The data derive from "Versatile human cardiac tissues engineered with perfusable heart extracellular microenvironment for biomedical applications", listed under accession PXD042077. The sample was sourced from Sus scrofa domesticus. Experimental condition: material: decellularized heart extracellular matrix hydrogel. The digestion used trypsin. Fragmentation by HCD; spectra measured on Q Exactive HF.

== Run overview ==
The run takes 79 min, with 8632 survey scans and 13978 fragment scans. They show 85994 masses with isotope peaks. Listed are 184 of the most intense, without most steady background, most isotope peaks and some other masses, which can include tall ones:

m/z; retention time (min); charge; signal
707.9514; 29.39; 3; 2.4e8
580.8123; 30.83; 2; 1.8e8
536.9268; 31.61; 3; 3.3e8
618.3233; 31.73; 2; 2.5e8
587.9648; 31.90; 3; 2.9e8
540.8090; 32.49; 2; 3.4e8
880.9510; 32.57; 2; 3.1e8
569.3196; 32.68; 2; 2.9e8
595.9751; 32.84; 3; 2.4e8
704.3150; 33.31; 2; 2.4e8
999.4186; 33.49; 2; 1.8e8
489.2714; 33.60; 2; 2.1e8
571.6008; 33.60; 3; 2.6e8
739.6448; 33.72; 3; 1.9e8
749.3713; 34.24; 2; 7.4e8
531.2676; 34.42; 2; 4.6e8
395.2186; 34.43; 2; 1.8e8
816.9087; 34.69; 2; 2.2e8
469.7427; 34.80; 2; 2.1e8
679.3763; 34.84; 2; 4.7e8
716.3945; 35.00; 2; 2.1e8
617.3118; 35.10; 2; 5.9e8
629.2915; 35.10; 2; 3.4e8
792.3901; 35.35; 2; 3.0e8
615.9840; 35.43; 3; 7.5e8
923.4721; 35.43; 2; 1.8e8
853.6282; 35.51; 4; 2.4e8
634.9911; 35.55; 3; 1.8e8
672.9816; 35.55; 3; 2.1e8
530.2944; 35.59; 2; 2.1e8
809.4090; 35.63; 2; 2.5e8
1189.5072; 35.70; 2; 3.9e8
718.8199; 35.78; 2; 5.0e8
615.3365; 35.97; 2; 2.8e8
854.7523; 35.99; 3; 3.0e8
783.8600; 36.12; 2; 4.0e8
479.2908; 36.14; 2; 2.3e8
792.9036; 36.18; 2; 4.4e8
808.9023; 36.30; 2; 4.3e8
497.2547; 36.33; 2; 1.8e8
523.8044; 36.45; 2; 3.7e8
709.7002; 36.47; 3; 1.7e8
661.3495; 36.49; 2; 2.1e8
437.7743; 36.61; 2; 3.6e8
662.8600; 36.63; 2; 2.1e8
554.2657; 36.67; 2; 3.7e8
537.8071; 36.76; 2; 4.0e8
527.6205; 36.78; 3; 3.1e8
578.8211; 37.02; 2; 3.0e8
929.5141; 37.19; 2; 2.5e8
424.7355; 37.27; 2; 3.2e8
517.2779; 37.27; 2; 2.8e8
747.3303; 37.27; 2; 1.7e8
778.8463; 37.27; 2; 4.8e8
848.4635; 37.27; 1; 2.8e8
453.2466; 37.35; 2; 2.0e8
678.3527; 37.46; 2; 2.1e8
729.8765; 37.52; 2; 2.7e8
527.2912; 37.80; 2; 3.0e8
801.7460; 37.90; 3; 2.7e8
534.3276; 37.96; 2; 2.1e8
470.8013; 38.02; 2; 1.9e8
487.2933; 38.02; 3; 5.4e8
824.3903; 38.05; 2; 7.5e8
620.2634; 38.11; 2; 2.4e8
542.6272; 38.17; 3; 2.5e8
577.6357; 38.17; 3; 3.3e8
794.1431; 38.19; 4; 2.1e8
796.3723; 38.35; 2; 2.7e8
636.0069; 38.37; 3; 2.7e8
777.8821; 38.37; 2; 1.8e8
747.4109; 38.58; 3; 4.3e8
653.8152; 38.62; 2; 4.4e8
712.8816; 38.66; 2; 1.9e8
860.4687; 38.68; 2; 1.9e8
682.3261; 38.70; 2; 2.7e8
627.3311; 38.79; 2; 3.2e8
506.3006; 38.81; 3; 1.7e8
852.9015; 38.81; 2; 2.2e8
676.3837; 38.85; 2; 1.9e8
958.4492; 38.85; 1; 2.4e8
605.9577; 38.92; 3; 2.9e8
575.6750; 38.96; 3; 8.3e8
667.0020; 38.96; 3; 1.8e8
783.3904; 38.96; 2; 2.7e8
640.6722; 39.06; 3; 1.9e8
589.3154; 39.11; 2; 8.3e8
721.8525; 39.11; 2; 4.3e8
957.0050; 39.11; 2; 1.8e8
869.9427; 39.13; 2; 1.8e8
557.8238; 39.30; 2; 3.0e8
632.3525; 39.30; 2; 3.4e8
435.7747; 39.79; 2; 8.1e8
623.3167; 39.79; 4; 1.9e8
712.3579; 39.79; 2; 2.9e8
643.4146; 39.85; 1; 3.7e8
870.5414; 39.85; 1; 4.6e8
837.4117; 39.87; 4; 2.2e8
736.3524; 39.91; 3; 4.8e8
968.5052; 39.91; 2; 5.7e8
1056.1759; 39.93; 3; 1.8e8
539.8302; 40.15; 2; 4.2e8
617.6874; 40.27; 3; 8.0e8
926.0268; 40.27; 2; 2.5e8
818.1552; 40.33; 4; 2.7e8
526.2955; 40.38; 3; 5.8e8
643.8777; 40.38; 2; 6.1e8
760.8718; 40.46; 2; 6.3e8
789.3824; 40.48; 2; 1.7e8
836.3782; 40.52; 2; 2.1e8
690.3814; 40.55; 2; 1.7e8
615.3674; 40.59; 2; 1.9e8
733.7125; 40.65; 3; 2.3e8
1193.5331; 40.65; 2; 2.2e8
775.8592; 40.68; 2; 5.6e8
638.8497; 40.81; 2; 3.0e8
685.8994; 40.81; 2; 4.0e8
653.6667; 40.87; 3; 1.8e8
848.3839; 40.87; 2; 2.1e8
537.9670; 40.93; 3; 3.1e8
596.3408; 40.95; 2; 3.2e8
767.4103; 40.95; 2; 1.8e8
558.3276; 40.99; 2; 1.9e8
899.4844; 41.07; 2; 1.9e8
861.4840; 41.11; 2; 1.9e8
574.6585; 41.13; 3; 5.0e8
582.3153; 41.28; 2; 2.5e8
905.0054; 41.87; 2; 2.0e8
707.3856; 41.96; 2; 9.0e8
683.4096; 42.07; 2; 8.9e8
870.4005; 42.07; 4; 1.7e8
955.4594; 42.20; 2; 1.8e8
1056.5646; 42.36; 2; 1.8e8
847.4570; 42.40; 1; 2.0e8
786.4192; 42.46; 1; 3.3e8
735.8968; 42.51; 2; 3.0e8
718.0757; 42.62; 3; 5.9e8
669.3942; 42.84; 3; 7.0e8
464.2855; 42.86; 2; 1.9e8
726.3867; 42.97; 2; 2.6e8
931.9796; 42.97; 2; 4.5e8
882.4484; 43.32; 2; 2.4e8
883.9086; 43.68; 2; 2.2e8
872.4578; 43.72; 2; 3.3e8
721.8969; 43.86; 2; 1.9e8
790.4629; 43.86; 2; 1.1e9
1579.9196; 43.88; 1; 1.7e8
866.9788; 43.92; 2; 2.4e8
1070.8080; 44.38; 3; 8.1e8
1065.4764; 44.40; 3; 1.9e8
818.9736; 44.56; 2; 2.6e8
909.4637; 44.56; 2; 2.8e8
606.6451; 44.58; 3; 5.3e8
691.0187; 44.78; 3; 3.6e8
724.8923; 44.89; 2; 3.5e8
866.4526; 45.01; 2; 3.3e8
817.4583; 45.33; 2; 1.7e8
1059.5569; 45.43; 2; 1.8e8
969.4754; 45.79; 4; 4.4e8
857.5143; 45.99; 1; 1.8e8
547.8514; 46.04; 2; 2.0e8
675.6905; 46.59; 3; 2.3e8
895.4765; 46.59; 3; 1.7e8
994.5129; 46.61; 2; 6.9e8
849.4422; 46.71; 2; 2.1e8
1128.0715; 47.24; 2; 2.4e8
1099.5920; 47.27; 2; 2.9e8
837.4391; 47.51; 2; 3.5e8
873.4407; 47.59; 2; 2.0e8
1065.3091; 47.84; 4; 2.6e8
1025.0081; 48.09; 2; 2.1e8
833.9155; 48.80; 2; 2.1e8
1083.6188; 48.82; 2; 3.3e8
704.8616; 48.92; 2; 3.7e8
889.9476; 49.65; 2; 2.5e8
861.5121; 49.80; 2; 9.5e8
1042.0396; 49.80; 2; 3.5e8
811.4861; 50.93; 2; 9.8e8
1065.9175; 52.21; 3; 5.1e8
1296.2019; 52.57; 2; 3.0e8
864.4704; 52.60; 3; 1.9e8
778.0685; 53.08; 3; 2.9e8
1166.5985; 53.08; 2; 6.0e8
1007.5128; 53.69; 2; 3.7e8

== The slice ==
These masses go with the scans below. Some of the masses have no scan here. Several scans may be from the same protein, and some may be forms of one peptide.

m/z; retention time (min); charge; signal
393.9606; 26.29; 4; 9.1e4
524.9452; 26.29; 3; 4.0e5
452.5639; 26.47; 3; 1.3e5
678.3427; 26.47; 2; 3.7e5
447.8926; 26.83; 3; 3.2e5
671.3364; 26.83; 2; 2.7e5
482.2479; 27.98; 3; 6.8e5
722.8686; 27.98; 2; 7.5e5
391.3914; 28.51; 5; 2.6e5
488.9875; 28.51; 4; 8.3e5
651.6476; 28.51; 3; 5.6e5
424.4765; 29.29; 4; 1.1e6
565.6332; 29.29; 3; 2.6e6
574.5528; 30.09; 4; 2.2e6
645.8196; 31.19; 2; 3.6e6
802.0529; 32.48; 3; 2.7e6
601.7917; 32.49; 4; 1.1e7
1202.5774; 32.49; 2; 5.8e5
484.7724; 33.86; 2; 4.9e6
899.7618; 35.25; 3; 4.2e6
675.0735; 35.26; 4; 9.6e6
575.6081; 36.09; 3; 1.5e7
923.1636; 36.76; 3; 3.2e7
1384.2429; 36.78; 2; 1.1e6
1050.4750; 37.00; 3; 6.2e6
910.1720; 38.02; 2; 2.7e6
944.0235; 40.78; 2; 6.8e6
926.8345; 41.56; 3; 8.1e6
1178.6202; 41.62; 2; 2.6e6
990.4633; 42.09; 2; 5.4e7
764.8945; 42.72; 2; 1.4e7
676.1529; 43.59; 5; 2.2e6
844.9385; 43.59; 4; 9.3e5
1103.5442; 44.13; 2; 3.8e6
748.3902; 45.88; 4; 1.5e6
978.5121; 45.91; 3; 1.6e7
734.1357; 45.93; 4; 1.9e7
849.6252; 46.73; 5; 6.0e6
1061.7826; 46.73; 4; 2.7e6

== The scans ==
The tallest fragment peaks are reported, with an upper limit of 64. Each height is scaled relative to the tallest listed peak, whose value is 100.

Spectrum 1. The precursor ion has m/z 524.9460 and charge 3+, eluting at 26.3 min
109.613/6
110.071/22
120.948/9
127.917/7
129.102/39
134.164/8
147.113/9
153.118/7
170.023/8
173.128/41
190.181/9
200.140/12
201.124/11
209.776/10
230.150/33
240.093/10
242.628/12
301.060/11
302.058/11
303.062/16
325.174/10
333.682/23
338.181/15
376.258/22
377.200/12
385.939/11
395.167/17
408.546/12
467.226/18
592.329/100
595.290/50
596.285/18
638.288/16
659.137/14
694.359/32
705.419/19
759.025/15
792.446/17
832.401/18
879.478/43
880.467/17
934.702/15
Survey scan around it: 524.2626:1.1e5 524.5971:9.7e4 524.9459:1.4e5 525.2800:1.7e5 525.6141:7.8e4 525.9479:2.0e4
Putative IDs:
- SIHEQVSSISETKK (confidence 99%)
Source protein: Titin (A0A8D0P1X1)
Peak identities: 110.071 -> H immonium; 129.102 -> y1-18; 147.113 -> y1; 173.128 -> a2; 201.124 -> b2; 230.150 -> int(TK); 338.181 -> b3; 376.258 -> y3; 395.167 -> int(HEQ); 467.226 -> b4; 592.329 -> y5; 595.290 -> b5; 694.359 -> b6; 705.419 -> y6; 792.446 -> y7; 879.478 -> y8

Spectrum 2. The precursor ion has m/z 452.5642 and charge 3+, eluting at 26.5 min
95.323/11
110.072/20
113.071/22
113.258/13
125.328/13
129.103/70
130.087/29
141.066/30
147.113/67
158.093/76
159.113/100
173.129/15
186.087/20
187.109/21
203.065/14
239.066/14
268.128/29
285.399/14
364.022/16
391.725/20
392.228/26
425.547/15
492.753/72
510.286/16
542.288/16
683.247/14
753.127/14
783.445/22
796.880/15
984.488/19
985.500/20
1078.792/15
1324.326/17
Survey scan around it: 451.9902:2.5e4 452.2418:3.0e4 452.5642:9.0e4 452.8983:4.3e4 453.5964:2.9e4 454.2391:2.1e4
Putative IDs:
- NASVSDSGKYTVK (confidence 99%)
Source protein: Titin (A0A8D0P1X1)
Peak identities: 129.103 -> y1-18; 130.087 -> y1-17; 147.113 -> y1; 158.093 -> a2; 186.087 -> b2; 391.725 -> y7^2; 492.753 -> y9^2; 510.286 -> y4; 542.288 -> y10^2

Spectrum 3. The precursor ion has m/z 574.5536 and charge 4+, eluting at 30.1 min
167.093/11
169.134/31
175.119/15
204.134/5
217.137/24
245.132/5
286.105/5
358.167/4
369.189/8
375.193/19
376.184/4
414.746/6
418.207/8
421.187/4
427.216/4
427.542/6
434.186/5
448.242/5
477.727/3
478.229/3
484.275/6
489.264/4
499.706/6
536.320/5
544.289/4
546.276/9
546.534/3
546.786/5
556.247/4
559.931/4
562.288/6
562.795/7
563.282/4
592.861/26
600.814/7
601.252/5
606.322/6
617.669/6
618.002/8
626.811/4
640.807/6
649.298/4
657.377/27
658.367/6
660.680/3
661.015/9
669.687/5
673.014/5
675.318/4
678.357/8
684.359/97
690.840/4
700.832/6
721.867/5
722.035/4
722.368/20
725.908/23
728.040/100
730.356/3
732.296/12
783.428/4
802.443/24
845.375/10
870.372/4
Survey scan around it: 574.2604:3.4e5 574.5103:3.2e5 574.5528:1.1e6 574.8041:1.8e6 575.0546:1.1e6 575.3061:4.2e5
Putative IDs:
- IMAEREDHELLRPVTTTQR (confidence 99%)
Source protein: Titin (A0A8D0P1X1)
Peak identities: 175.119 -> y1; 217.137 -> a2; 245.132 -> b2; 484.275 -> y12^3; 536.320 -> y9^2; 556.247 -> b9^2; 592.861 -> y10^2; 606.322 -> y5; 617.669 -> y15^3; 618.002 -> y15^3 13C; 657.377 -> y11^2; 660.680 -> y16^3; 684.359 -> y17^3; 725.908 -> y12^2; 728.040 -> y18^3; 730.356 -> b6; 783.428 -> y13^2; 802.443 -> y7; 845.375 -> b7

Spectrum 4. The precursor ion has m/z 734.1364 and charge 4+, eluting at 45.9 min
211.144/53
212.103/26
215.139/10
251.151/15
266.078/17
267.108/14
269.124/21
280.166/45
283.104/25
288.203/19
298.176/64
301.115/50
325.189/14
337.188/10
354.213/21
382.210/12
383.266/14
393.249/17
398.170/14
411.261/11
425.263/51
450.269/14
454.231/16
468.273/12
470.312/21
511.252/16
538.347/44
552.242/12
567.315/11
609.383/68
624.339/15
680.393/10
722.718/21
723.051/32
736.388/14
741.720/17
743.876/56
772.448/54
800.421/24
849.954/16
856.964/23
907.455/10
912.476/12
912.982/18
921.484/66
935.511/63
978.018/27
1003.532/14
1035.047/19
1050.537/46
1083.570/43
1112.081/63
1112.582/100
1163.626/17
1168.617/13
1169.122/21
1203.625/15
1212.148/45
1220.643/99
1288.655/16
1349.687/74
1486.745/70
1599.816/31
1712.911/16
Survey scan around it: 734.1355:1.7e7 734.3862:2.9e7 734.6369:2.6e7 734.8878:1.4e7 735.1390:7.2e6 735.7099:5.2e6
Putative IDs:
- DGQPLSLGPNIEIIHEGLDYYALHIR (confidence 99%)
Source protein: Titin (A0A8D0P1X1)
Peak identities: 211.144 -> int(PL); 212.103 -> int(PN); 251.151 -> int(IH); 267.108 -> int(HE); 269.124 -> int(GPN); 280.166 -> int(PLS-18); 283.104 -> b3-18; 288.203 -> y2; 298.176 -> int(PLS); 301.115 -> b3; 325.189 -> int(PNI); 382.210 -> int(LGPN); 398.170 -> b4; 411.261 -> int(PLSL); 425.263 -> y3; 454.231 -> int(PNIE); 511.252 -> b5; 538.347 -> y4; 567.315 -> int(PNIEI); 609.383 -> y5; 722.718 -> y18^3; 723.051 -> y18^3 13C; 741.720 -> y19^3; 743.876 -> y12^2; 772.448 -> y6; 800.421 -> y13^2; 856.964 -> y14^2; 912.476 -> y15-18^2; 912.982 -> y15-18^2 13C; 921.484 -> y15^2; 935.511 -> y7; 978.018 -> y16^2; 1035.047 -> y17^2; 1050.537 -> y8; 1083.570 -> y18^2; 1112.081 -> y19^2; 1112.582 -> y19^2 13C; 1163.626 -> y9; 1168.617 -> y20^2; 1169.122 -> y20^2 13C; 1203.625 -> y10-17; 1212.148 -> y21^2; 1220.643 -> y10; 1349.687 -> y11; 1486.745 -> y12; 1599.816 -> y13; 1712.911 -> y14

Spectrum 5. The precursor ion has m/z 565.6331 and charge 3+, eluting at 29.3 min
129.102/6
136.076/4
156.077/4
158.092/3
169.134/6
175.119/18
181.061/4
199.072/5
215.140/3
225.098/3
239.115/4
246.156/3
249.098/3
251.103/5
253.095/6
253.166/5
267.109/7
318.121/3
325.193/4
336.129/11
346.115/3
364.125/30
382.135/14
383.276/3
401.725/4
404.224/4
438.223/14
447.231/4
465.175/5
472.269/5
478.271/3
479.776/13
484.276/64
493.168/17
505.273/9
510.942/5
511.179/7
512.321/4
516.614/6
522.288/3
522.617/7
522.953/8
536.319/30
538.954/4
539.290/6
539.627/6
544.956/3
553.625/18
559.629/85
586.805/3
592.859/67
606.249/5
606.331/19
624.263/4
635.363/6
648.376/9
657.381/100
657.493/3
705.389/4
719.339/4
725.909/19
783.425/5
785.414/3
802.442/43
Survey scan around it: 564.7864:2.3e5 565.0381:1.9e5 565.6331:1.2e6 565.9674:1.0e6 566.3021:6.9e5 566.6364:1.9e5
Compared with scan 3, the neutral mass is about 600.31 Da lighter. Shared peaks include that scan's y1, y7, y9^2, y10^2, y11^2, y12^2, y12^3 and y13^2.
Putative IDs:
- EDHELLRPVTTTQR (confidence 99%)
Source protein: Titin (A0A8D0P1X1)
Peak identities: 158.092 -> y1-17; 175.119 -> y1; 225.098 -> int(DH-28); 239.115 -> int(HE-28); 249.098 -> int(HE-18); 253.095 -> int(DH); 267.109 -> int(HE); 364.125 -> b3-18; 382.135 -> b3; 383.276 -> int(LLR); 401.725 -> y7^2; 404.224 -> y3; 438.223 -> b7-18^2; 447.231 -> b7^2; 479.776 -> y8^2; 484.276 -> y12^3; 493.168 -> b4-18; 505.273 -> y4; 511.179 -> b4; 512.321 -> int(ELLR); 522.617 -> y13^3; 522.953 -> y13^3 13C; 536.319 -> y9^2; 559.629 -> precursor-18^3; 586.805 -> b10-18^2; 592.859 -> y10^2; 606.249 -> b5-18; 624.263 -> b5; 648.376 -> y11-18^2; 657.381 -> y11^2; 705.389 -> y6; 719.339 -> b6-18; 725.909 -> y12^2; 783.425 -> y13^2; 785.414 -> y7-17; 802.442 -> y7

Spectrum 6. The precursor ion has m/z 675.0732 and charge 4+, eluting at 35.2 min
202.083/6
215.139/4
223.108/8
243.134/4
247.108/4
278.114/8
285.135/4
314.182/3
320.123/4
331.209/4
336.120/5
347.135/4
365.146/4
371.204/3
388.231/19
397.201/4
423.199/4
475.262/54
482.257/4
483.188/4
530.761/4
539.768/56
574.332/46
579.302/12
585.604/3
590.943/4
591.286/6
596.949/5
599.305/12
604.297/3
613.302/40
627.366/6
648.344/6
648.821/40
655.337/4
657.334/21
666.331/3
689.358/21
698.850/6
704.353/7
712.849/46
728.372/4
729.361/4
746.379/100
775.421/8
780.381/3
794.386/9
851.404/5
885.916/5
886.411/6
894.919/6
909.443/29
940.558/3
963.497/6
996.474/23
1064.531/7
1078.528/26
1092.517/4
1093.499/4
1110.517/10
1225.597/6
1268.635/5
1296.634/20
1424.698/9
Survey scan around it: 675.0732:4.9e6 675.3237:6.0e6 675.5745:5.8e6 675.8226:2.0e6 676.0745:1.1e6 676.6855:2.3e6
Putative IDs:
- NGLHRPVSTDFAQYNSYGDVSGGVR isolated at M+1 (confidence 90%)
Source protein: Actin binding LIM protein 1 (A0A8D1MYB8)
Peak identities: 202.083 -> int(NS); 278.114 -> int(YN); 314.182 -> y3-17; 331.209 -> y3; 336.120 -> int(YGD); 347.135 -> int(YNS-18); 365.146 -> int(YNS); 371.204 -> y4-17; 388.231 -> y4; 475.262 -> y5; 530.761 -> b10-17^2; 574.332 -> y6; 604.297 -> b11-17^2; 689.358 -> y7; 728.372 -> y8-18; 746.379 -> y8; 885.916 -> b16-17^2; 886.411 -> b16-17^2 13C; 909.443 -> y9; 996.474 -> y10; 1092.517 -> y11-18; 1093.499 -> y11-17; 1110.517 -> y11

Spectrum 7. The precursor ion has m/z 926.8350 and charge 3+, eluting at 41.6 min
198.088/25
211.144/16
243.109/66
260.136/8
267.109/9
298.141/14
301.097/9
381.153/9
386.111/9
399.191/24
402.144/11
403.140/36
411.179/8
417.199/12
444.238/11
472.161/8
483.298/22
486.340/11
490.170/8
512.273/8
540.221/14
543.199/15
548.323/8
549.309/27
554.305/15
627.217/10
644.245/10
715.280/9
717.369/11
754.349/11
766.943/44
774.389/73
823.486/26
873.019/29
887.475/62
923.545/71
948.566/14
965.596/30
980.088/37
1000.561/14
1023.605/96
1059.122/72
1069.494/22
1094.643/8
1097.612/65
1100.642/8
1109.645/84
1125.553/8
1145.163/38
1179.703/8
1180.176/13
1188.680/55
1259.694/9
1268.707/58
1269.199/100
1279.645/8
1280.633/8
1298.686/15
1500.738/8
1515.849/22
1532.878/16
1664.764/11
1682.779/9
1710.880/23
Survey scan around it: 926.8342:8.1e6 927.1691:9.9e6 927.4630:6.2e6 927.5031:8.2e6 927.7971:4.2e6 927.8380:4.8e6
Putative IDs:
- [+57.0215]-GQC[+57.0215]SATASLTVLPLVEEPPREVVLR (confidence 60%)
Source protein: Titin (A0A8D0P1X1), if the peptide is right
Peak identities: 211.144 -> int(LP); 243.109 -> b2; 386.111 -> b3-17; 403.140 -> b3; 472.161 -> b4-18; 483.298 -> y8^2; 486.340 -> y4; 490.170 -> b4; 543.199 -> b5-18; 644.245 -> b6-18; 715.280 -> b7-18; 766.943 -> y13^2; 823.486 -> y14^2; 873.019 -> y15^2; 923.545 -> y16^2; 948.566 -> y8-17; 965.596 -> y8; 980.088 -> y17^2; 1023.605 -> y18^2; 1059.122 -> y19^2; 1100.642 -> y20-18^2; 1109.645 -> y20^2; 1145.163 -> y21^2; 1180.176 -> y22-17^2; 1188.680 -> y22^2; 1259.694 -> y23-18^2; 1515.849 -> y13-17; 1532.878 -> y13

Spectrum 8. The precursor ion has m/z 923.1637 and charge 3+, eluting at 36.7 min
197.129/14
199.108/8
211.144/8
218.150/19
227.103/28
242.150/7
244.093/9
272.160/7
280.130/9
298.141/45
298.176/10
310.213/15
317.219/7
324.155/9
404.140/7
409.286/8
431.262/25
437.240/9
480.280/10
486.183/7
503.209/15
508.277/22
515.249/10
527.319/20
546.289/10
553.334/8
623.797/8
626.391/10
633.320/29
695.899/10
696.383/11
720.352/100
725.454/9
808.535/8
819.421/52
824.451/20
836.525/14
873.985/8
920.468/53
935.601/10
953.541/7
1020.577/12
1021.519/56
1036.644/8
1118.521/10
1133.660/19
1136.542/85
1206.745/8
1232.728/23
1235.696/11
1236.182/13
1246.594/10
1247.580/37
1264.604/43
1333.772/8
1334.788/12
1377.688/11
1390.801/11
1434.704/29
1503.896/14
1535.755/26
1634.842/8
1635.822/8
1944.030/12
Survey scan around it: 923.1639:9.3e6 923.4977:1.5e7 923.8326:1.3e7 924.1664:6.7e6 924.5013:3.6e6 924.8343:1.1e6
Putative IDs:
- APEPISTKPVIVTGLQDTTVSSDNVAK (confidence 99%)
Source protein: Titin (A0A8D0P1X1)
Peak identities: 197.129 -> int(PV); 199.108 -> int(PE-28); 211.144 -> int(PI); 218.150 -> y2; 227.103 -> int(PE); 242.150 -> int(LQ); 244.093 -> int(QD); 272.160 -> int(TGL); 280.130 -> b3-18; 298.141 -> b3; 298.176 -> int(PIS); 310.213 -> int(PVI); 317.219 -> y3; 324.155 -> int(PEP); 404.140 -> int(SSDN); 431.262 -> y4; 437.240 -> int(PEPI); 480.280 -> a5; 508.277 -> b5; 527.319 -> int(PISTK); 546.289 -> y5; 623.797 -> y12-18^2; 633.320 -> y6; 695.899 -> b14^2; 720.352 -> y7; 819.421 -> y8; 824.451 -> b8; 873.985 -> b17^2; 920.468 -> y9; 1020.577 -> b10; 1021.519 -> y10; 1133.660 -> b11; 1136.542 -> y11; 1232.728 -> b12; 1246.594 -> y12-18; 1247.580 -> y12-17; 1264.604 -> y12; 1333.772 -> b13; 1377.688 -> y13; 1390.801 -> b14; 1434.704 -> y14; 1535.755 -> y15; 1944.030 -> y19

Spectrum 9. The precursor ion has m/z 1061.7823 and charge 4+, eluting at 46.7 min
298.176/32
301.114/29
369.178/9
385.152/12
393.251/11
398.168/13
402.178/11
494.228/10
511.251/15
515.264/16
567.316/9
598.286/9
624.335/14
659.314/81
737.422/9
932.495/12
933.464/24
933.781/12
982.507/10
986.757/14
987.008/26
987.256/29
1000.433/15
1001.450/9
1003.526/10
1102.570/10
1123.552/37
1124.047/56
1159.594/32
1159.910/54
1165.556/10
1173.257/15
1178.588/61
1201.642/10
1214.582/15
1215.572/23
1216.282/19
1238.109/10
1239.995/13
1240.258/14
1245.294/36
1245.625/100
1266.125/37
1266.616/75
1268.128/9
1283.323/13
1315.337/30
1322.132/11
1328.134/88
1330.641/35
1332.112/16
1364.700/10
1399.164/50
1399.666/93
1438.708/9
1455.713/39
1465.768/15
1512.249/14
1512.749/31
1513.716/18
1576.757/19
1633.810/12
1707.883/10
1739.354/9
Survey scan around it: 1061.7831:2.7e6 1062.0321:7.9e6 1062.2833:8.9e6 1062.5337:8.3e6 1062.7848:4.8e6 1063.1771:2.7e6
Against scan 4, this peptide measures about 1310.58 Da heavier. Shared peaks include scan 4's b3, b4 and b5. Shifted by that mass, divided by the ion's charge: scan 4's y12^2 to 1399.164 (y23^2 here), y13^2 to 1455.713 (y24^2 here), y14^2 to 1512.249 (y25^2 here), y15^2 to 1576.757 (y26^2 here), y18^3 to 1159.594 (y29^3 here).
Putative IDs:
- DGQPLSLGPNIEIIHEGLDYYALHIRDTLPEDTGYYR (confidence 90%)
Source protein: Titin (A0A8D0P1X1)
Peak identities: 298.176 -> int(PLS); 301.114 -> b3; 398.168 -> b4; 494.228 -> b5-17; 511.251 -> b5; 567.316 -> int(PNIEI); 598.286 -> b6; 659.314 -> y5; 986.757 -> y34^4; 987.008 -> y34^4 13C; 987.256 -> y34^4 13C2; 1000.433 -> y8; 1123.552 -> y18^2; 1124.047 -> y18^2 13C; 1159.594 -> y29^3; 1178.588 -> y30^3; 1214.582 -> y10; 1216.282 -> y31^3; 1245.294 -> y32^3; 1245.625 -> y32^3 13C; 1266.125 -> y21^2; 1266.616 -> y21^2 13C; 1315.337 -> y34^3; 1322.132 -> y22-17^2; 1330.641 -> y22^2; 1399.164 -> y23^2; 1399.666 -> y23^2 13C; 1455.713 -> y24^2; 1512.249 -> y25^2; 1512.749 -> y25^2 13C; 1576.757 -> y26^2

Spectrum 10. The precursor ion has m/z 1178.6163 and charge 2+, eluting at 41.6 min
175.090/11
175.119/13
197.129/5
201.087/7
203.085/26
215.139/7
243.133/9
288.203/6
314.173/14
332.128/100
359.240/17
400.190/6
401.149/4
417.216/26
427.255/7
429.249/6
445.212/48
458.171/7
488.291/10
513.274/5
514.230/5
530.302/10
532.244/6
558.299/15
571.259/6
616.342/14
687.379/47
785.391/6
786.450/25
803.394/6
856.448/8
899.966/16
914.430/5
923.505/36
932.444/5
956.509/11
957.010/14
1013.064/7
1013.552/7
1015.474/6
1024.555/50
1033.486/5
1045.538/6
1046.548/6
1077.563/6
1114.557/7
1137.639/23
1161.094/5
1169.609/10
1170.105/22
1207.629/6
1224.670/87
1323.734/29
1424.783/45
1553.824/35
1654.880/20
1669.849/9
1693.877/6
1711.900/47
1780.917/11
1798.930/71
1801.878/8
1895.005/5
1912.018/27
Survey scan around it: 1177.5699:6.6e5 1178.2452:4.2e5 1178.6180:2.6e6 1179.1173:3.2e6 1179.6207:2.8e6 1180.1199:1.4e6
Putative IDs:
- MAEILSGTETVSLTHVAQEALR (confidence 99%)
Source protein: Titin (A0A8D0P1X1)
Peak identities: 175.090 -> a2; 175.119 -> y1; 197.129 -> int(LT-18); 201.087 -> int(AE); 203.085 -> b2; 215.139 -> int(LT); 243.133 -> int(EI); 288.203 -> y2; 314.173 -> int(AEI); 332.128 -> b3; 359.240 -> y3; 417.216 -> a4; 427.255 -> int(AEIL); 445.212 -> b4; 530.302 -> a5; 558.299 -> b5; 616.342 -> y5; 687.379 -> y6; 785.391 -> b8-18; 786.450 -> y7; 803.394 -> b8; 856.448 -> y16^2; 899.966 -> y17^2; 914.430 -> b9-18; 923.505 -> y8; 932.444 -> b9; 956.509 -> y18^2; 957.010 -> y18^2 13C; 1013.064 -> y19^2; 1015.474 -> b10-18; 1024.555 -> y9; 1033.486 -> b10; 1114.557 -> b11-18; 1137.639 -> y10; 1169.609 -> precursor-18^2; 1170.105 -> precursor-17^2; 1224.670 -> y11; 1323.734 -> y12; 1424.783 -> y13; 1553.824 -> y14; 1654.880 -> y15; 1669.849 -> b16; 1693.877 -> y16-18; 1711.900 -> y16; 1780.917 -> y17-18; 1798.930 -> y17; 1895.005 -> y18-17; 1912.018 -> y18

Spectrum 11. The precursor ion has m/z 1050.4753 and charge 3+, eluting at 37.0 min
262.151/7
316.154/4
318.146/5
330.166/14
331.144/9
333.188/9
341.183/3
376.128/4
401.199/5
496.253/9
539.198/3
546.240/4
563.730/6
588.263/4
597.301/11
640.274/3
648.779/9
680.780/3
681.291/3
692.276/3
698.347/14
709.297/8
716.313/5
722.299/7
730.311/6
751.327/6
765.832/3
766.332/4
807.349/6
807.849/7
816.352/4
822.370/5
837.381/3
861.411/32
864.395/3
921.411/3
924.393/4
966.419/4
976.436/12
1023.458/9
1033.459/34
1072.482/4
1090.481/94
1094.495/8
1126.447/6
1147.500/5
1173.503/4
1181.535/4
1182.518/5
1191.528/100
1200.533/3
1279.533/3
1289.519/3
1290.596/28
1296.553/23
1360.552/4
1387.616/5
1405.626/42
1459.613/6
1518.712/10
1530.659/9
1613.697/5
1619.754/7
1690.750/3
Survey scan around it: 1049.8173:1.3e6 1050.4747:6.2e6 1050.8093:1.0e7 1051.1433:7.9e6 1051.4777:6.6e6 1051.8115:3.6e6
Putative IDs:
- AVC[+57.0215]TNYKGEASDYATLDVTGGDYTTYASR (confidence 99%)
Source protein: Titin (A0A8D0P1X1)
Peak identities: 262.151 -> y2; 330.166 -> int(TLD); 331.144 -> b3; 333.188 -> y3; 376.128 -> int(C[+57.0215]TN); 496.253 -> y4; 546.240 -> b5; 597.301 -> y5; 640.274 -> b12-17^2; 648.779 -> b12^2; 692.276 -> b6-17; 698.347 -> y6; 709.297 -> b6; 730.311 -> b13^2; 765.832 -> b14^2; 766.332 -> b14^2 13C; 807.349 -> b15-18^2; 807.849 -> b15-17^2; 816.352 -> b15^2; 861.411 -> y7; 921.411 -> b17-18^2; 976.436 -> y8; 1023.458 -> b9; 1033.459 -> y9; 1090.481 -> y10; 1094.495 -> b10; 1181.535 -> b11; 1191.528 -> y11; 1279.533 -> b12-17; 1290.596 -> y12; 1296.553 -> b12; 1387.616 -> y13-18; 1405.626 -> y13; 1459.613 -> b13; 1518.712 -> y14; 1530.659 -> b14; 1613.697 -> b15-18; 1619.754 -> y15

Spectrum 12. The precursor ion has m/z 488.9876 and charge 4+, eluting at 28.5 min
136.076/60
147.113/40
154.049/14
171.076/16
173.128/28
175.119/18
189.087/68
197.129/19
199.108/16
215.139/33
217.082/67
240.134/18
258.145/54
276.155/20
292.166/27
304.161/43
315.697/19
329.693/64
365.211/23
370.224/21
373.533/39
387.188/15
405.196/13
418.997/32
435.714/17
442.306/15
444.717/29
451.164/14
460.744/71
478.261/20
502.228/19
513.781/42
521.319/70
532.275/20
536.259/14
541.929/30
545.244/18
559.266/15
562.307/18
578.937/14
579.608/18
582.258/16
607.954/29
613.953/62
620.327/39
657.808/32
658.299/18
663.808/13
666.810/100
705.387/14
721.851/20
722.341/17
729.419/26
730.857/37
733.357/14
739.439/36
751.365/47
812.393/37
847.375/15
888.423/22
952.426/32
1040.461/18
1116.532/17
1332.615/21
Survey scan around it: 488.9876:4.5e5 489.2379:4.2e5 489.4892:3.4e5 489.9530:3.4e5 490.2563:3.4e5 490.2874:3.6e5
Putative IDs:
- LSEYKSELDHMSKEEK (confidence 99%)
Source protein: Titin (A0A8D0P1X1)
Peak identities: 136.076 -> Y immonium; 147.113 -> y1; 173.128 -> a2; 189.087 -> int(SE-28); 217.082 -> int(SE); 258.145 -> y2-18; 276.155 -> y2; 292.166 -> int(YK); 387.188 -> y3-18; 405.196 -> y3; 435.714 -> y7-18^2; 444.717 -> y7^2; 502.228 -> y8^2; 541.929 -> y13^3; 613.953 -> y15^3; 620.327 -> y5; 657.808 -> y11-18^2; 658.299 -> b11-18^2; 666.810 -> y11^2; 721.851 -> y12-18^2; 722.341 -> y12-17^2; 730.857 -> y12^2; 733.357 -> y6-18; 751.365 -> y6; 812.393 -> y13^2; 888.423 -> y7; 1116.532 -> y9; 1332.615 -> y11

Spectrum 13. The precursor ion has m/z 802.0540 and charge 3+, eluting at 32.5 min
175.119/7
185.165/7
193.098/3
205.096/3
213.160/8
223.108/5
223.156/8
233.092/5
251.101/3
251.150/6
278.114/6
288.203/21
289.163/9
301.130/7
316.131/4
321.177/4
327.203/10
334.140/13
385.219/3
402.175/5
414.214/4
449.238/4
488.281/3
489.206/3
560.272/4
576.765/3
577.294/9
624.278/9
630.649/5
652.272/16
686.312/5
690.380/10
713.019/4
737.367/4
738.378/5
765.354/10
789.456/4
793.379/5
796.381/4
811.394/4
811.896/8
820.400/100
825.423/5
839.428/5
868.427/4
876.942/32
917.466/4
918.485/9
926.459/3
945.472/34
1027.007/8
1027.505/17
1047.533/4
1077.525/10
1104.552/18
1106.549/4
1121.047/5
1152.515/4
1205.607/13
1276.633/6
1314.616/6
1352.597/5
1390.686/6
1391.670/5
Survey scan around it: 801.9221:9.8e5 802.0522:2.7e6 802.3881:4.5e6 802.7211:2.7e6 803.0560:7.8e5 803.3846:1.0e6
Putative IDs:
- YSTYHIPTREETSTSYAELR (confidence 99%)
Source protein: Titin (A0A8D0P1X1)
Peak identities: 175.119 -> y1; 223.108 -> a2; 223.156 -> int(HI-28); 233.092 -> b2-18; 251.101 -> b2; 251.150 -> int(HI); 288.203 -> y2; 301.130 -> int(YH); 334.140 -> b3-18; 402.175 -> int(TYH); 414.214 -> int(YHI); 488.281 -> y4; 489.206 -> int(STYH); 624.278 -> a5; 652.272 -> b5; 737.367 -> a6; 738.378 -> y6; 765.354 -> b6; 796.381 -> precursor-17^3; 811.394 -> y14-18^2; 820.400 -> y14^2; 839.428 -> y7; 868.427 -> y15-17^2; 876.942 -> y15^2; 926.459 -> y8; 945.472 -> y16^2; 1027.007 -> y17^2; 1027.505 -> y9; 1077.525 -> y18^2; 1121.047 -> y19^2
Looks chimeric with: VLNATGEEVIQQSSK (2+, m/z 801.92): 213.160 -> b2; 321.177 -> y3; 327.203 -> b3; 449.238 -> y4; 577.294 -> y5; 690.380 -> y6; 918.485 -> y8; 1047.533 -> y9; 1104.552 -> y10; 1205.607 -> y11; 1276.633 -> y12; 1390.686 -> y13

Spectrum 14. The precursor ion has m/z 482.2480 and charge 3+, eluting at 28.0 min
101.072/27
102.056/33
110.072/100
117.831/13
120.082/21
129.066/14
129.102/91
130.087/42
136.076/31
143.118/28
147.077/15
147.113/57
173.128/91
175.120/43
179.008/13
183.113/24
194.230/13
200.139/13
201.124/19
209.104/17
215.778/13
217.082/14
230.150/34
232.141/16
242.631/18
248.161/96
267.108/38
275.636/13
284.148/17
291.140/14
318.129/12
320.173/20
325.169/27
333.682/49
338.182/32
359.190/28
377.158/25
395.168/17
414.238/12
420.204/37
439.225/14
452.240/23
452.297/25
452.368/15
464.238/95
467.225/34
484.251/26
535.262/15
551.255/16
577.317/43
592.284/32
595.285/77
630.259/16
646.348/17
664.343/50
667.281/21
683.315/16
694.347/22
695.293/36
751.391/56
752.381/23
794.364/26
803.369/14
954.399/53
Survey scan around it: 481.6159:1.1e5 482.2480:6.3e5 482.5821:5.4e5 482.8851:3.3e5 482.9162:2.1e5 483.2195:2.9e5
Relative to scan 1, the neutral mass is about 128.09 Da lighter. The peaks in common include that scan's b2, b3, b4, b5, b6 and y1. Shifted by that mass: scan 1's y3 to 248.161 (y2 here), y5 to 464.238 (y4 here), y6 to 577.317 (y5 here), y7 to 664.343 (y6 here), y8 to 751.391 (y7 here).
Putative IDs:
- SIHEQVSSISETK (confidence 99%)
Source protein: Titin (A0A8D0P1X1)
Peak identities: 101.072 -> Q immonium; 102.056 -> E immonium; 110.072 -> H immonium; 129.102 -> y1-18; 130.087 -> y1-17; 147.113 -> y1; 173.128 -> a2; 183.113 -> b2-18; 201.124 -> b2; 217.082 -> int(SE); 230.150 -> y2-18; 248.161 -> y2; 267.108 -> int(HE); 318.129 -> int(SET); 320.173 -> b3-18; 338.182 -> b3; 359.190 -> y3-18; 377.158 -> int(HEQ-18); 395.168 -> int(HEQ); 464.238 -> y4; 467.225 -> b4; 577.317 -> y5; 595.285 -> b5; 646.348 -> y6-18; 664.343 -> y6; 694.347 -> b6; 751.391 -> y7

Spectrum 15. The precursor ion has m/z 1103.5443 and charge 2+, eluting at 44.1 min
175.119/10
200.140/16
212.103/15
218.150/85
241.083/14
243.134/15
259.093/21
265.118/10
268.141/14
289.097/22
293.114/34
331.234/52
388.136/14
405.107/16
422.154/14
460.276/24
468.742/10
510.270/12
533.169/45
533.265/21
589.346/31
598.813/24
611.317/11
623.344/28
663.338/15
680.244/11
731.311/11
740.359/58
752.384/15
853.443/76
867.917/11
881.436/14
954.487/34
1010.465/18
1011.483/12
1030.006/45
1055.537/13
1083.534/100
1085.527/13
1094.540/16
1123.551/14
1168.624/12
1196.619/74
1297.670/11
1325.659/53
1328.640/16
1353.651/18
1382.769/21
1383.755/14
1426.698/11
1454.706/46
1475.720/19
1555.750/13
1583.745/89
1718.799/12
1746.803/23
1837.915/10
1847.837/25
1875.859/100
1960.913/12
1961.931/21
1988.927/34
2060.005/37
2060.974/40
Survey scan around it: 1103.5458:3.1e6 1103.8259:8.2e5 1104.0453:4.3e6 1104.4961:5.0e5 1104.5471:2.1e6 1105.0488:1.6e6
Putative IDs:
- [-17.0265]-QREITEITEIEEEYEIAK (confidence 99%)
Source protein: Titin (A0A8D0P1X1)
Peak identities: 200.140 -> y2-18; 218.150 -> y2; 241.083 -> int(EE-18); 243.134 -> int(EI); 259.093 -> int(EE); 265.118 -> int(EY-28); 268.141 -> b2; 293.114 -> int(EY); 331.234 -> y3; 388.136 -> int(EEE); 422.154 -> int(EEY); 460.276 -> y4; 510.270 -> b4; 533.265 -> b9-18^2; 598.813 -> b10^2; 611.317 -> b5; 623.344 -> y5; 663.338 -> b11^2; 740.359 -> b6; 752.384 -> y6; 853.443 -> b7; 881.436 -> y7; 954.487 -> b8; 1010.465 -> y8; 1055.537 -> a9; 1083.534 -> b9; 1094.540 -> precursor-18^2; 1123.551 -> y9; 1168.624 -> a10; 1196.619 -> b10; 1297.670 -> a11; 1325.659 -> b11; 1353.651 -> y11; 1454.706 -> b12; 1555.750 -> a13; 1583.745 -> b13; 1746.803 -> b14; 1875.859 -> b15; 1988.927 -> b16

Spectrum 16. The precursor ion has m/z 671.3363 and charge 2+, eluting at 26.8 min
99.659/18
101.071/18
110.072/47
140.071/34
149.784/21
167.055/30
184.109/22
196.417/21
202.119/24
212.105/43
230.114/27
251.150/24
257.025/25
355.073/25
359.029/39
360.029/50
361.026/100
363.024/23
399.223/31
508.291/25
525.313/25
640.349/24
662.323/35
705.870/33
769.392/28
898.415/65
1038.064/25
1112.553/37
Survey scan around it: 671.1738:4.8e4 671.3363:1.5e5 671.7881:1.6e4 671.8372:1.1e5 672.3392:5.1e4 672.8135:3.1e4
Putative IDs:
- QTTIEEDQHIK (confidence 99%)
Source protein: Titin (A0A8D0P1X1)
Peak identities: 101.071 -> a1; 110.072 -> H immonium; 202.119 -> a2; 212.105 -> b2-18; 230.114 -> b2; 251.150 -> int(HI); 508.291 -> y4-17; 525.313 -> y4; 640.349 -> y5; 662.323 -> precursor-18^2; 769.392 -> y6; 898.415 -> y7; 1112.553 -> y9

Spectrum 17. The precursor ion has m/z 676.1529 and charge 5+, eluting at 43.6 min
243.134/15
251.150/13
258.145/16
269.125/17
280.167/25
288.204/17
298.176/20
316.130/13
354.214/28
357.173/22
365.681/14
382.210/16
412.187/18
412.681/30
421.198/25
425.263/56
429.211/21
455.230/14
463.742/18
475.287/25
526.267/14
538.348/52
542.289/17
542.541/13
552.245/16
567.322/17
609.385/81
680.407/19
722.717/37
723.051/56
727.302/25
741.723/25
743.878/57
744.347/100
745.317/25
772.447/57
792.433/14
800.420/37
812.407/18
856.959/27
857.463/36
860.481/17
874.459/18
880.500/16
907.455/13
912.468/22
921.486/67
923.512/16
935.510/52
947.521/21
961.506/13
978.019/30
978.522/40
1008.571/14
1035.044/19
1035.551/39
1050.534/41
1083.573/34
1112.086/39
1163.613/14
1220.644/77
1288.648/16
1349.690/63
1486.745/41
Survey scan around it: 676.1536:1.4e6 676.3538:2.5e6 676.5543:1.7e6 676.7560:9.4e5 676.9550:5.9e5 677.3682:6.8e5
Compared with scan 4, the neutral mass is about 443.21 Da heavier. Recurring here: scan 4's y14^2, y15^2, y16^2, y17^2, y18^2, y18^3, y19^2 and y19^3.
Putative IDs:
- WEKDGQPLSLGPNIEIIHEGLDYYALHIR (confidence 99%)
Source protein: Titin (A0A8D0P1X1)
Peak identities: 243.134 -> int(IE); 251.150 -> int(IH); 258.145 -> int(EK); 269.125 -> int(GPN); 280.167 -> int(PLS-18); 288.204 -> y2; 298.176 -> int(PLS); 316.130 -> b2; 382.210 -> int(LGPN); 412.187 -> b7-18^2; 412.681 -> b7-17^2; 421.198 -> b7^2; 425.263 -> y3; 429.211 -> int(KDGQ); 538.348 -> y4; 609.385 -> y5; 722.717 -> y18^3; 723.051 -> y18^3 13C; 727.302 -> b6-17; 741.723 -> y19^3; 743.878 -> y12^2; 772.447 -> y6; 800.420 -> y13^2; 856.959 -> y14^2; 857.463 -> y14^2 13C; 912.468 -> y15-18^2; 921.486 -> y15^2; 935.510 -> y7; 978.019 -> y16^2; 978.522 -> y26^3; 1035.044 -> y17^2; 1035.551 -> y17^2 13C; 1050.534 -> y8; 1083.573 -> y18^2; 1112.086 -> y19^2; 1163.613 -> y9; 1220.644 -> y10; 1349.690 -> y11; 1486.745 -> y12

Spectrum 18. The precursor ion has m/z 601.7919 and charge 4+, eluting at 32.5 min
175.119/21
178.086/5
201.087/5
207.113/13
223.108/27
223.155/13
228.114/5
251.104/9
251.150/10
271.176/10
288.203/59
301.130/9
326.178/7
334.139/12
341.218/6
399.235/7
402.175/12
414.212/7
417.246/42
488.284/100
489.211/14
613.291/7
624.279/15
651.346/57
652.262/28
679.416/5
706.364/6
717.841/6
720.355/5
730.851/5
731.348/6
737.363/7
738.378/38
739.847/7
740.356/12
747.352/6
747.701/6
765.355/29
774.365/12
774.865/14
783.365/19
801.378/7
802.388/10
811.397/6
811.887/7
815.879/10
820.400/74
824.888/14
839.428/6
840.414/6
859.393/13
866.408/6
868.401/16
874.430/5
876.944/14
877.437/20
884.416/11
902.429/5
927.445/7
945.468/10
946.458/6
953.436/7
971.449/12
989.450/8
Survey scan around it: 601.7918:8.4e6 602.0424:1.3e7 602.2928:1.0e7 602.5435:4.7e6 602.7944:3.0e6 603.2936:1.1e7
The same neutral mass as scan 13, at another charge and at about the same time. Recurring here: that scan's y1, y2, y4, y6, y7, y14^2, y15^2 and y16^2.
Putative IDs:
- YSTYHIPTREETSTSYAELR (confidence 99%)
Source protein: Titin (A0A8D0P1X1)
Peak identities: 175.119 -> y1; 201.087 -> int(AE); 223.108 -> a2; 223.155 -> int(HI-28); 251.104 -> b2; 251.150 -> int(HI); 271.176 -> y2-17; 288.203 -> y2; 301.130 -> int(YH); 326.178 -> y5^2; 334.139 -> b3-18; 399.235 -> y3-18; 402.175 -> int(TYH); 414.212 -> int(YHI); 417.246 -> y3; 488.284 -> y4; 489.211 -> int(STYH); 613.291 -> int(PTREE); 651.346 -> y5; 730.851 -> b12-18^2; 731.348 -> b12-18^2 13C; 737.363 -> a6; 738.378 -> y6; 739.847 -> b12^2; 747.352 -> b6-18; 747.701 -> y19^3; 765.355 -> b6; 774.365 -> b13-18^2; 774.865 -> b13-18^2 13C; 783.365 -> b13^2; 811.397 -> y14-18^2; 811.887 -> y14-17^2; 820.400 -> y14^2; 824.888 -> b14-18^2; 839.428 -> y7; 868.401 -> b15-18^2; 876.944 -> y15^2; 945.468 -> y16^2

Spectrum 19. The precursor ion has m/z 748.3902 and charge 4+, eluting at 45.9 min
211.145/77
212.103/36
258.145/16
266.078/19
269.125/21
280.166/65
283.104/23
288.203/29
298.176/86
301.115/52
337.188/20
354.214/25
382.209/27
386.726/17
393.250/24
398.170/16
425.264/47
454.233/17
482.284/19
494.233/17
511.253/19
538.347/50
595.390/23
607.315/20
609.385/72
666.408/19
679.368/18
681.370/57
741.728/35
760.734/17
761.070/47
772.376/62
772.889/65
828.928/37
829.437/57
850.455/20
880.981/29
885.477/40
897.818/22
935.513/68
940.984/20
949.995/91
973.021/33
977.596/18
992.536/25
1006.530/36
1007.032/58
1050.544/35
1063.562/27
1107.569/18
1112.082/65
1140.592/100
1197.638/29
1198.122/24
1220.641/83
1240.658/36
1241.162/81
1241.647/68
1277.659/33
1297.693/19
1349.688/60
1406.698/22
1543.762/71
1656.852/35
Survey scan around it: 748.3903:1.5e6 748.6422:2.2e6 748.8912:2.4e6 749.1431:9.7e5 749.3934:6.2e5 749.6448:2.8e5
Relative to scan 4, this peptide measures about 57.02 Da heavier. The peaks in common include that scan's y2, y3, y4, y5, y7, y8, y10 and y11. Shifted by that mass, divided by the ion's charge: scan 4's y12 to 1543.762, y12^2 to 772.376, y13 to 1656.852, y13^2 to 828.928, y14^2 to 885.477.
Putative IDs:
- DGQPLSLGPNIEIIH[+57.0215]EGLDYYALHIR (confidence 70%)
Source protein: Titin (A0A8D0P1X1), if the peptide is right
Peak identities: 211.145 -> int(PL); 212.103 -> int(PN); 258.145 -> int(SLG); 269.125 -> int(GPN); 280.166 -> int(PLS-18); 283.104 -> b3-18; 288.203 -> y2; 298.176 -> int(PLS); 301.115 -> b3; 382.209 -> int(LGPN); 386.726 -> y6^2; 398.170 -> b4; 425.264 -> y3; 454.233 -> int(PNIE); 494.233 -> b5-17; 511.253 -> b5; 538.347 -> y4; 609.385 -> y5; 741.728 -> y18^3; 760.734 -> y19^3; 772.376 -> y12^2; 828.928 -> y13^2; 829.437 -> y13^2 13C; 885.477 -> y14^2; 935.513 -> y7; 940.984 -> y15-18^2; 949.995 -> y15^2; 1006.530 -> y16^2; 1007.032 -> y16^2 13C; 1050.544 -> y8; 1063.562 -> y17^2; 1112.082 -> y18^2; 1140.592 -> y19^2; 1220.641 -> y10; 1240.658 -> y21^2; 1241.162 -> y21^2 13C; 1349.688 -> y11; 1543.762 -> y12; 1656.852 -> y13

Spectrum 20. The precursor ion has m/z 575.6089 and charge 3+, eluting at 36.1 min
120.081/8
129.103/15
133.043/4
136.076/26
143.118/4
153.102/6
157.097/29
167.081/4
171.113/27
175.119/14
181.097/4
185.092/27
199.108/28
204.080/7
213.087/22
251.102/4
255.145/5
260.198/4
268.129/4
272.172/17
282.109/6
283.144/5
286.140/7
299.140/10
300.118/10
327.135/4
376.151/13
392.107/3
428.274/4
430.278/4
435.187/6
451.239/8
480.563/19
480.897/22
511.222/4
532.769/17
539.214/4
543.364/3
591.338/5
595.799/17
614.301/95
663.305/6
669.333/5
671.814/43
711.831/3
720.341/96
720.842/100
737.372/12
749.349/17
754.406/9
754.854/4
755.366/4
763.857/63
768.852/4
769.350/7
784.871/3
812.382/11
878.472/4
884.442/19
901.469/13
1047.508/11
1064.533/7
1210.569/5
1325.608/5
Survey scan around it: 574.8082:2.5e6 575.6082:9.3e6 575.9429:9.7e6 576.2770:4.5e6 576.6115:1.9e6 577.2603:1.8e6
Putative IDs:
- TPSPDYYFYYRPR (confidence 99%)
Source protein: Titin (A0A8D0P1X1)
Peak identities: 120.081 -> F immonium; 136.076 -> Y immonium; 157.097 -> int(PS-28); 167.081 -> int(PS-18); 171.113 -> a2; 175.119 -> y1; 181.097 -> b2-18; 185.092 -> int(PS); 199.108 -> b2; 213.087 -> int(PD); 255.145 -> y2-17; 268.129 -> b3-18; 272.172 -> y2; 282.109 -> int(SPD-18); 286.140 -> b3; 299.140 -> int(YY-28); 300.118 -> int(SPD); 327.135 -> int(YY); 376.151 -> int(PDY); 428.274 -> y3; 451.239 -> y6^2; 480.563 -> y10^3; 480.897 -> y10^3 13C; 532.769 -> y7^2; 539.214 -> int(PDYY); 591.338 -> y4; 614.301 -> y8^2; 663.305 -> y9-17^2; 671.814 -> y9^2; 711.831 -> y10-17^2; 720.341 -> y10^2; 720.842 -> y10^2 13C; 737.372 -> y5-17; 754.406 -> y5; 754.854 -> y11-18^2; 763.857 -> y11^2; 812.382 -> y12^2; 884.442 -> y6-17; 901.469 -> y6; 1047.508 -> y7-17; 1064.533 -> y7; 1210.569 -> y8-17; 1325.608 -> y9-17

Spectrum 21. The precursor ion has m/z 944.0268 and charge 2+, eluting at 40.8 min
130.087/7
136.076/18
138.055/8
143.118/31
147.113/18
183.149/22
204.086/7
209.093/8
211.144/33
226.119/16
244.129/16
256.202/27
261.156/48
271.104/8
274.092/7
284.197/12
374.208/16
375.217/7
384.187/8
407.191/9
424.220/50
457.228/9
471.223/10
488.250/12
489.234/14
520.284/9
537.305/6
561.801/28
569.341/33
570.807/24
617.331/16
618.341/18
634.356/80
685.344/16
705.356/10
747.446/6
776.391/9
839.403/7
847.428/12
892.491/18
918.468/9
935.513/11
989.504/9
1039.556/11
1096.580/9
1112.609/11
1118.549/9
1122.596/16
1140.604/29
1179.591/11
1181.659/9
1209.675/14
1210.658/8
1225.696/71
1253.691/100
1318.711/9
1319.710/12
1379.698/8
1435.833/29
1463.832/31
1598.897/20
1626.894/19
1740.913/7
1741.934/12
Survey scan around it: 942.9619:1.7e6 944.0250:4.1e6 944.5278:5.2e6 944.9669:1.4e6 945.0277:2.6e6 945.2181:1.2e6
Putative IDs:
- [+57.0215]-LLERPPEFTLPLYNK (confidence 55%)
Source protein: Titin (A0A8D0P1X1), if the peptide is right
Peak identities: 130.087 -> y1-17; 136.076 -> Y immonium; 143.118 -> a1; 147.113 -> y1; 183.149 -> int(LP-28); 211.144 -> int(LP); 244.129 -> y2-17; 256.202 -> a2; 261.156 -> y2; 284.197 -> b2; 374.208 -> int(PLY); 407.191 -> y3-17; 424.220 -> y3; 471.223 -> int(PPEF); 488.250 -> int(PLYN); 520.284 -> b8^2; 537.305 -> y4; 561.801 -> b9-18^2; 569.341 -> b4; 570.807 -> b9^2; 617.331 -> y5-17; 618.341 -> b10-18^2; 634.356 -> y5; 747.446 -> y6; 892.491 -> b7; 935.513 -> precursor-17^2; 1039.556 -> b8; 1112.609 -> a9; 1122.596 -> b9-18; 1140.604 -> b9; 1225.696 -> a10; 1253.691 -> b10; 1318.711 -> y11; 1319.710 -> y11 13C; 1435.833 -> a12; 1463.832 -> b12; 1598.897 -> a13; 1626.894 -> b13

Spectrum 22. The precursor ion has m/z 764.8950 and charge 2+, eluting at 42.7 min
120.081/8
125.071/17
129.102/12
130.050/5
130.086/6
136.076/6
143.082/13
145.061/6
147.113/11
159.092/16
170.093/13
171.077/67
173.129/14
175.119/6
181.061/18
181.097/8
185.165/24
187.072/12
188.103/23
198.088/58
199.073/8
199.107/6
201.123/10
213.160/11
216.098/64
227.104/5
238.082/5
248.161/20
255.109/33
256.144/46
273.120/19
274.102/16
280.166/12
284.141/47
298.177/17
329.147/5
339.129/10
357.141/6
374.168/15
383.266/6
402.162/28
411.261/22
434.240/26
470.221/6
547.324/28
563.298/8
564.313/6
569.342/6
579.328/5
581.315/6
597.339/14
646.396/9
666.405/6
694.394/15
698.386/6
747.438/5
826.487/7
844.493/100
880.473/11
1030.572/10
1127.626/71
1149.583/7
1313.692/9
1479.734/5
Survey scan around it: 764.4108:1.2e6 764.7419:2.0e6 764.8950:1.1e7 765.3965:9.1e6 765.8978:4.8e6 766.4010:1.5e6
Putative IDs:
- [+57.0215]-ASGEPWPTVLWTK (confidence 70%)
Source protein: Titin (A0A8D0P1X1), if the peptide is right
Peak identities: 129.102 -> y1-18; 130.086 -> y1-17; 145.061 -> int(SG); 147.113 -> y1; 159.092 -> W immonium; 173.129 -> int(TV-28); 181.097 -> int(PT-18); 185.165 -> int(VL-28); 187.072 -> int(GE); 188.103 -> a2; 198.088 -> b2-18; 199.107 -> int(PT); 201.123 -> int(TV); 213.160 -> int(VL); 216.098 -> b2; 227.104 -> int(EP); 248.161 -> y2; 255.109 -> b3-18; 256.144 -> int(PW-28); 273.120 -> b3; 274.102 -> int(SGE); 280.166 -> int(PTV-18); 284.141 -> int(PW); 298.177 -> int(PTV); 374.168 -> a4; 402.162 -> b4; 411.261 -> int(PTVL); 434.240 -> y3; 547.324 -> y4; 564.313 -> y9^2; 597.339 -> int(PTVLW); 646.396 -> y5; 694.394 -> int(PWPTVL); 698.386 -> int(PTVLWT); 747.438 -> y6; 826.487 -> y7-18; 844.493 -> y7; 1030.572 -> y8; 1127.626 -> y9; 1313.692 -> y11

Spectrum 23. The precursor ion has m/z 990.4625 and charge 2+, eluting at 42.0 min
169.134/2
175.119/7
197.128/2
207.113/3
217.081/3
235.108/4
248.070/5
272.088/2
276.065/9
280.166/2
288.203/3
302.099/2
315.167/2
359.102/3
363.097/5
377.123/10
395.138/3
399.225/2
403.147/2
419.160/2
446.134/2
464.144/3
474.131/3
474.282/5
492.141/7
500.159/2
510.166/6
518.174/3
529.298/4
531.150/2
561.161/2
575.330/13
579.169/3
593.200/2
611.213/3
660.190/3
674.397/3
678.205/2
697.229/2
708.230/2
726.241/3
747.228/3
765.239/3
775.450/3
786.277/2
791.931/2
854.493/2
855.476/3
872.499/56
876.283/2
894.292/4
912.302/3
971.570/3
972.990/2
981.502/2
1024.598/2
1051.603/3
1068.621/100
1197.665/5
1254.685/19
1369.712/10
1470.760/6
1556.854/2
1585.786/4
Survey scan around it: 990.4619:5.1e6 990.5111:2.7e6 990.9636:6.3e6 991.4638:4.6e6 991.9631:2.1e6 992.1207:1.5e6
Putative IDs:
- FSC[+57.0215]DTDGEPVPTVTWLR (confidence 99%)
Source protein: Titin (A0A8D0P1X1)
Peak identities: 169.134 -> int(PV-28); 175.119 -> y1; 197.128 -> int(PV); 207.113 -> a2; 217.081 -> int(DT); 235.108 -> b2; 248.070 -> int(SC[+57.0215]); 276.065 -> int(C[+57.0215]D); 288.203 -> y2; 302.099 -> int(DGE); 363.097 -> int(SC[+57.0215]D); 395.138 -> b3; 399.225 -> int(PTVT); 403.147 -> int(TDGE); 464.144 -> int(SC[+57.0215]DT); 474.282 -> y3; 492.141 -> int(C[+57.0215]DTD); 510.166 -> b4; 575.330 -> y4; 593.200 -> b5-18; 611.213 -> b5; 674.397 -> y5; 708.230 -> b6-18; 726.241 -> b6; 775.450 -> y6; 854.493 -> y7-18; 855.476 -> y7-17; 872.499 -> y7; 894.292 -> b8-18; 912.302 -> b8; 971.570 -> y8; 1051.603 -> y9-17; 1068.621 -> y9; 1197.665 -> y10; 1254.685 -> y11; 1369.712 -> y12; 1470.760 -> y13; 1585.786 -> y14

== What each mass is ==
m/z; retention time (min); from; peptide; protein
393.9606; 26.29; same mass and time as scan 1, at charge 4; SIHEQVSSISETKK; Titin (A0A8D0P1X1)
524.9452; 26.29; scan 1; SIHEQVSSISETKK; Titin (A0A8D0P1X1)
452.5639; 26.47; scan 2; NASVSDSGKYTVK; Titin (A0A8D0P1X1)
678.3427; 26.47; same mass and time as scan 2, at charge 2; NASVSDSGKYTVK; Titin (A0A8D0P1X1)
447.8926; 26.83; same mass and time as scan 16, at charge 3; QTTIEEDQHIK; Titin (A0A8D0P1X1)
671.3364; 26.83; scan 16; QTTIEEDQHIK; Titin (A0A8D0P1X1)
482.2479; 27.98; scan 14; SIHEQVSSISETK; Titin (A0A8D0P1X1)
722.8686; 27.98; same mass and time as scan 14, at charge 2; SIHEQVSSISETK; Titin (A0A8D0P1X1)
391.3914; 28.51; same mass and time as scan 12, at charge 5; LSEYKSELDHMSKEEK; Titin (A0A8D0P1X1)
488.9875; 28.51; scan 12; LSEYKSELDHMSKEEK; Titin (A0A8D0P1X1)
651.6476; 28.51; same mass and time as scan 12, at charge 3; LSEYKSELDHMSKEEK; Titin (A0A8D0P1X1)
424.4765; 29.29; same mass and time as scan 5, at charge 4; EDHELLRPVTTTQR; Titin (A0A8D0P1X1)
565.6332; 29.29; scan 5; EDHELLRPVTTTQR; Titin (A0A8D0P1X1)
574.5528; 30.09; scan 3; IMAEREDHELLRPVTTTQR; Titin (A0A8D0P1X1)
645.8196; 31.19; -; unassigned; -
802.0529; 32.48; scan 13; YSTYHIPTREETSTSYAELR; Titin (A0A8D0P1X1)
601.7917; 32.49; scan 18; YSTYHIPTREETSTSYAELR; Titin (A0A8D0P1X1)
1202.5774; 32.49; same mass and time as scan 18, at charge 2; YSTYHIPTREETSTSYAELR; Titin (A0A8D0P1X1)
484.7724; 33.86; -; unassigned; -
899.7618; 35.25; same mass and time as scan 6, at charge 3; NGLHRPVSTDFAQYNSYGDVSGGVR isolated at M+1; Actin binding LIM protein 1 (A0A8D1MYB8)
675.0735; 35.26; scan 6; NGLHRPVSTDFAQYNSYGDVSGGVR isolated at M+1; Actin binding LIM protein 1 (A0A8D1MYB8)
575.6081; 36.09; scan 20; TPSPDYYFYYRPR; Titin (A0A8D0P1X1)
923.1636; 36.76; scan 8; APEPISTKPVIVTGLQDTTVSSDNVAK; Titin (A0A8D0P1X1)
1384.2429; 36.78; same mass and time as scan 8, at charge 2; APEPISTKPVIVTGLQDTTVSSDNVAK; Titin (A0A8D0P1X1)
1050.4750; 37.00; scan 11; AVC[+57.0215]TNYKGEASDYATLDVTGGDYTTYASR; Titin (A0A8D0P1X1)
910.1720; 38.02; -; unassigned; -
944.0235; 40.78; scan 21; [+57.0215]-LLERPPEFTLPLYNK (uncertain); Titin (A0A8D0P1X1), if the peptide is right
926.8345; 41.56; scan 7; [+57.0215]-GQC[+57.0215]SATASLTVLPLVEEPPREVVLR (uncertain); Titin (A0A8D0P1X1), if the peptide is right
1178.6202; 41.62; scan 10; MAEILSGTETVSLTHVAQEALR; Titin (A0A8D0P1X1)
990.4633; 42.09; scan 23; FSC[+57.0215]DTDGEPVPTVTWLR; Titin (A0A8D0P1X1)
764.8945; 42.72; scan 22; [+57.0215]-ASGEPWPTVLWTK (uncertain); Titin (A0A8D0P1X1), if the peptide is right
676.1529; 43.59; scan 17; WEKDGQPLSLGPNIEIIHEGLDYYALHIR; Titin (A0A8D0P1X1)
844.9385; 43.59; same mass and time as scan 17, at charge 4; WEKDGQPLSLGPNIEIIHEGLDYYALHIR; Titin (A0A8D0P1X1)
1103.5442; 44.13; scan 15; [-17.0265]-QREITEITEIEEEYEIAK; Titin (A0A8D0P1X1)
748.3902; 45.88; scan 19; DGQPLSLGPNIEIIH[+57.0215]EGLDYYALHIR (uncertain); Titin (A0A8D0P1X1), if the peptide is right
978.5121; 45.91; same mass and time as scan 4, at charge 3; DGQPLSLGPNIEIIHEGLDYYALHIR; Titin (A0A8D0P1X1)
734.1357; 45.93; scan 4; DGQPLSLGPNIEIIHEGLDYYALHIR; Titin (A0A8D0P1X1)
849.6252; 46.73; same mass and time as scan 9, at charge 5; DGQPLSLGPNIEIIHEGLDYYALHIRDTLPEDTGYYR; Titin (A0A8D0P1X1)
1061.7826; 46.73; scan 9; DGQPLSLGPNIEIIHEGLDYYALHIRDTLPEDTGYYR; Titin (A0A8D0P1X1)

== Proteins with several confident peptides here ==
- Scans 1, 2, 3, 4, 5, 8, 9, 10, 11, 12, 13, 14, 15, 16, 17, 18, 20 and 23: 17 peptides of Titin (A0A8D0P1X1). These scans cover residues 25436-25475, 25523-25544, 25590-25600, 25679-25691, 25768-25787, 25804-25838, 25846-25863, 26054-26082, 26188-26204, 26423-26436, 26454-26480 and 26805-26817 of its 27034 residues. Scans 7, 19, 21 and 22 may belong here too.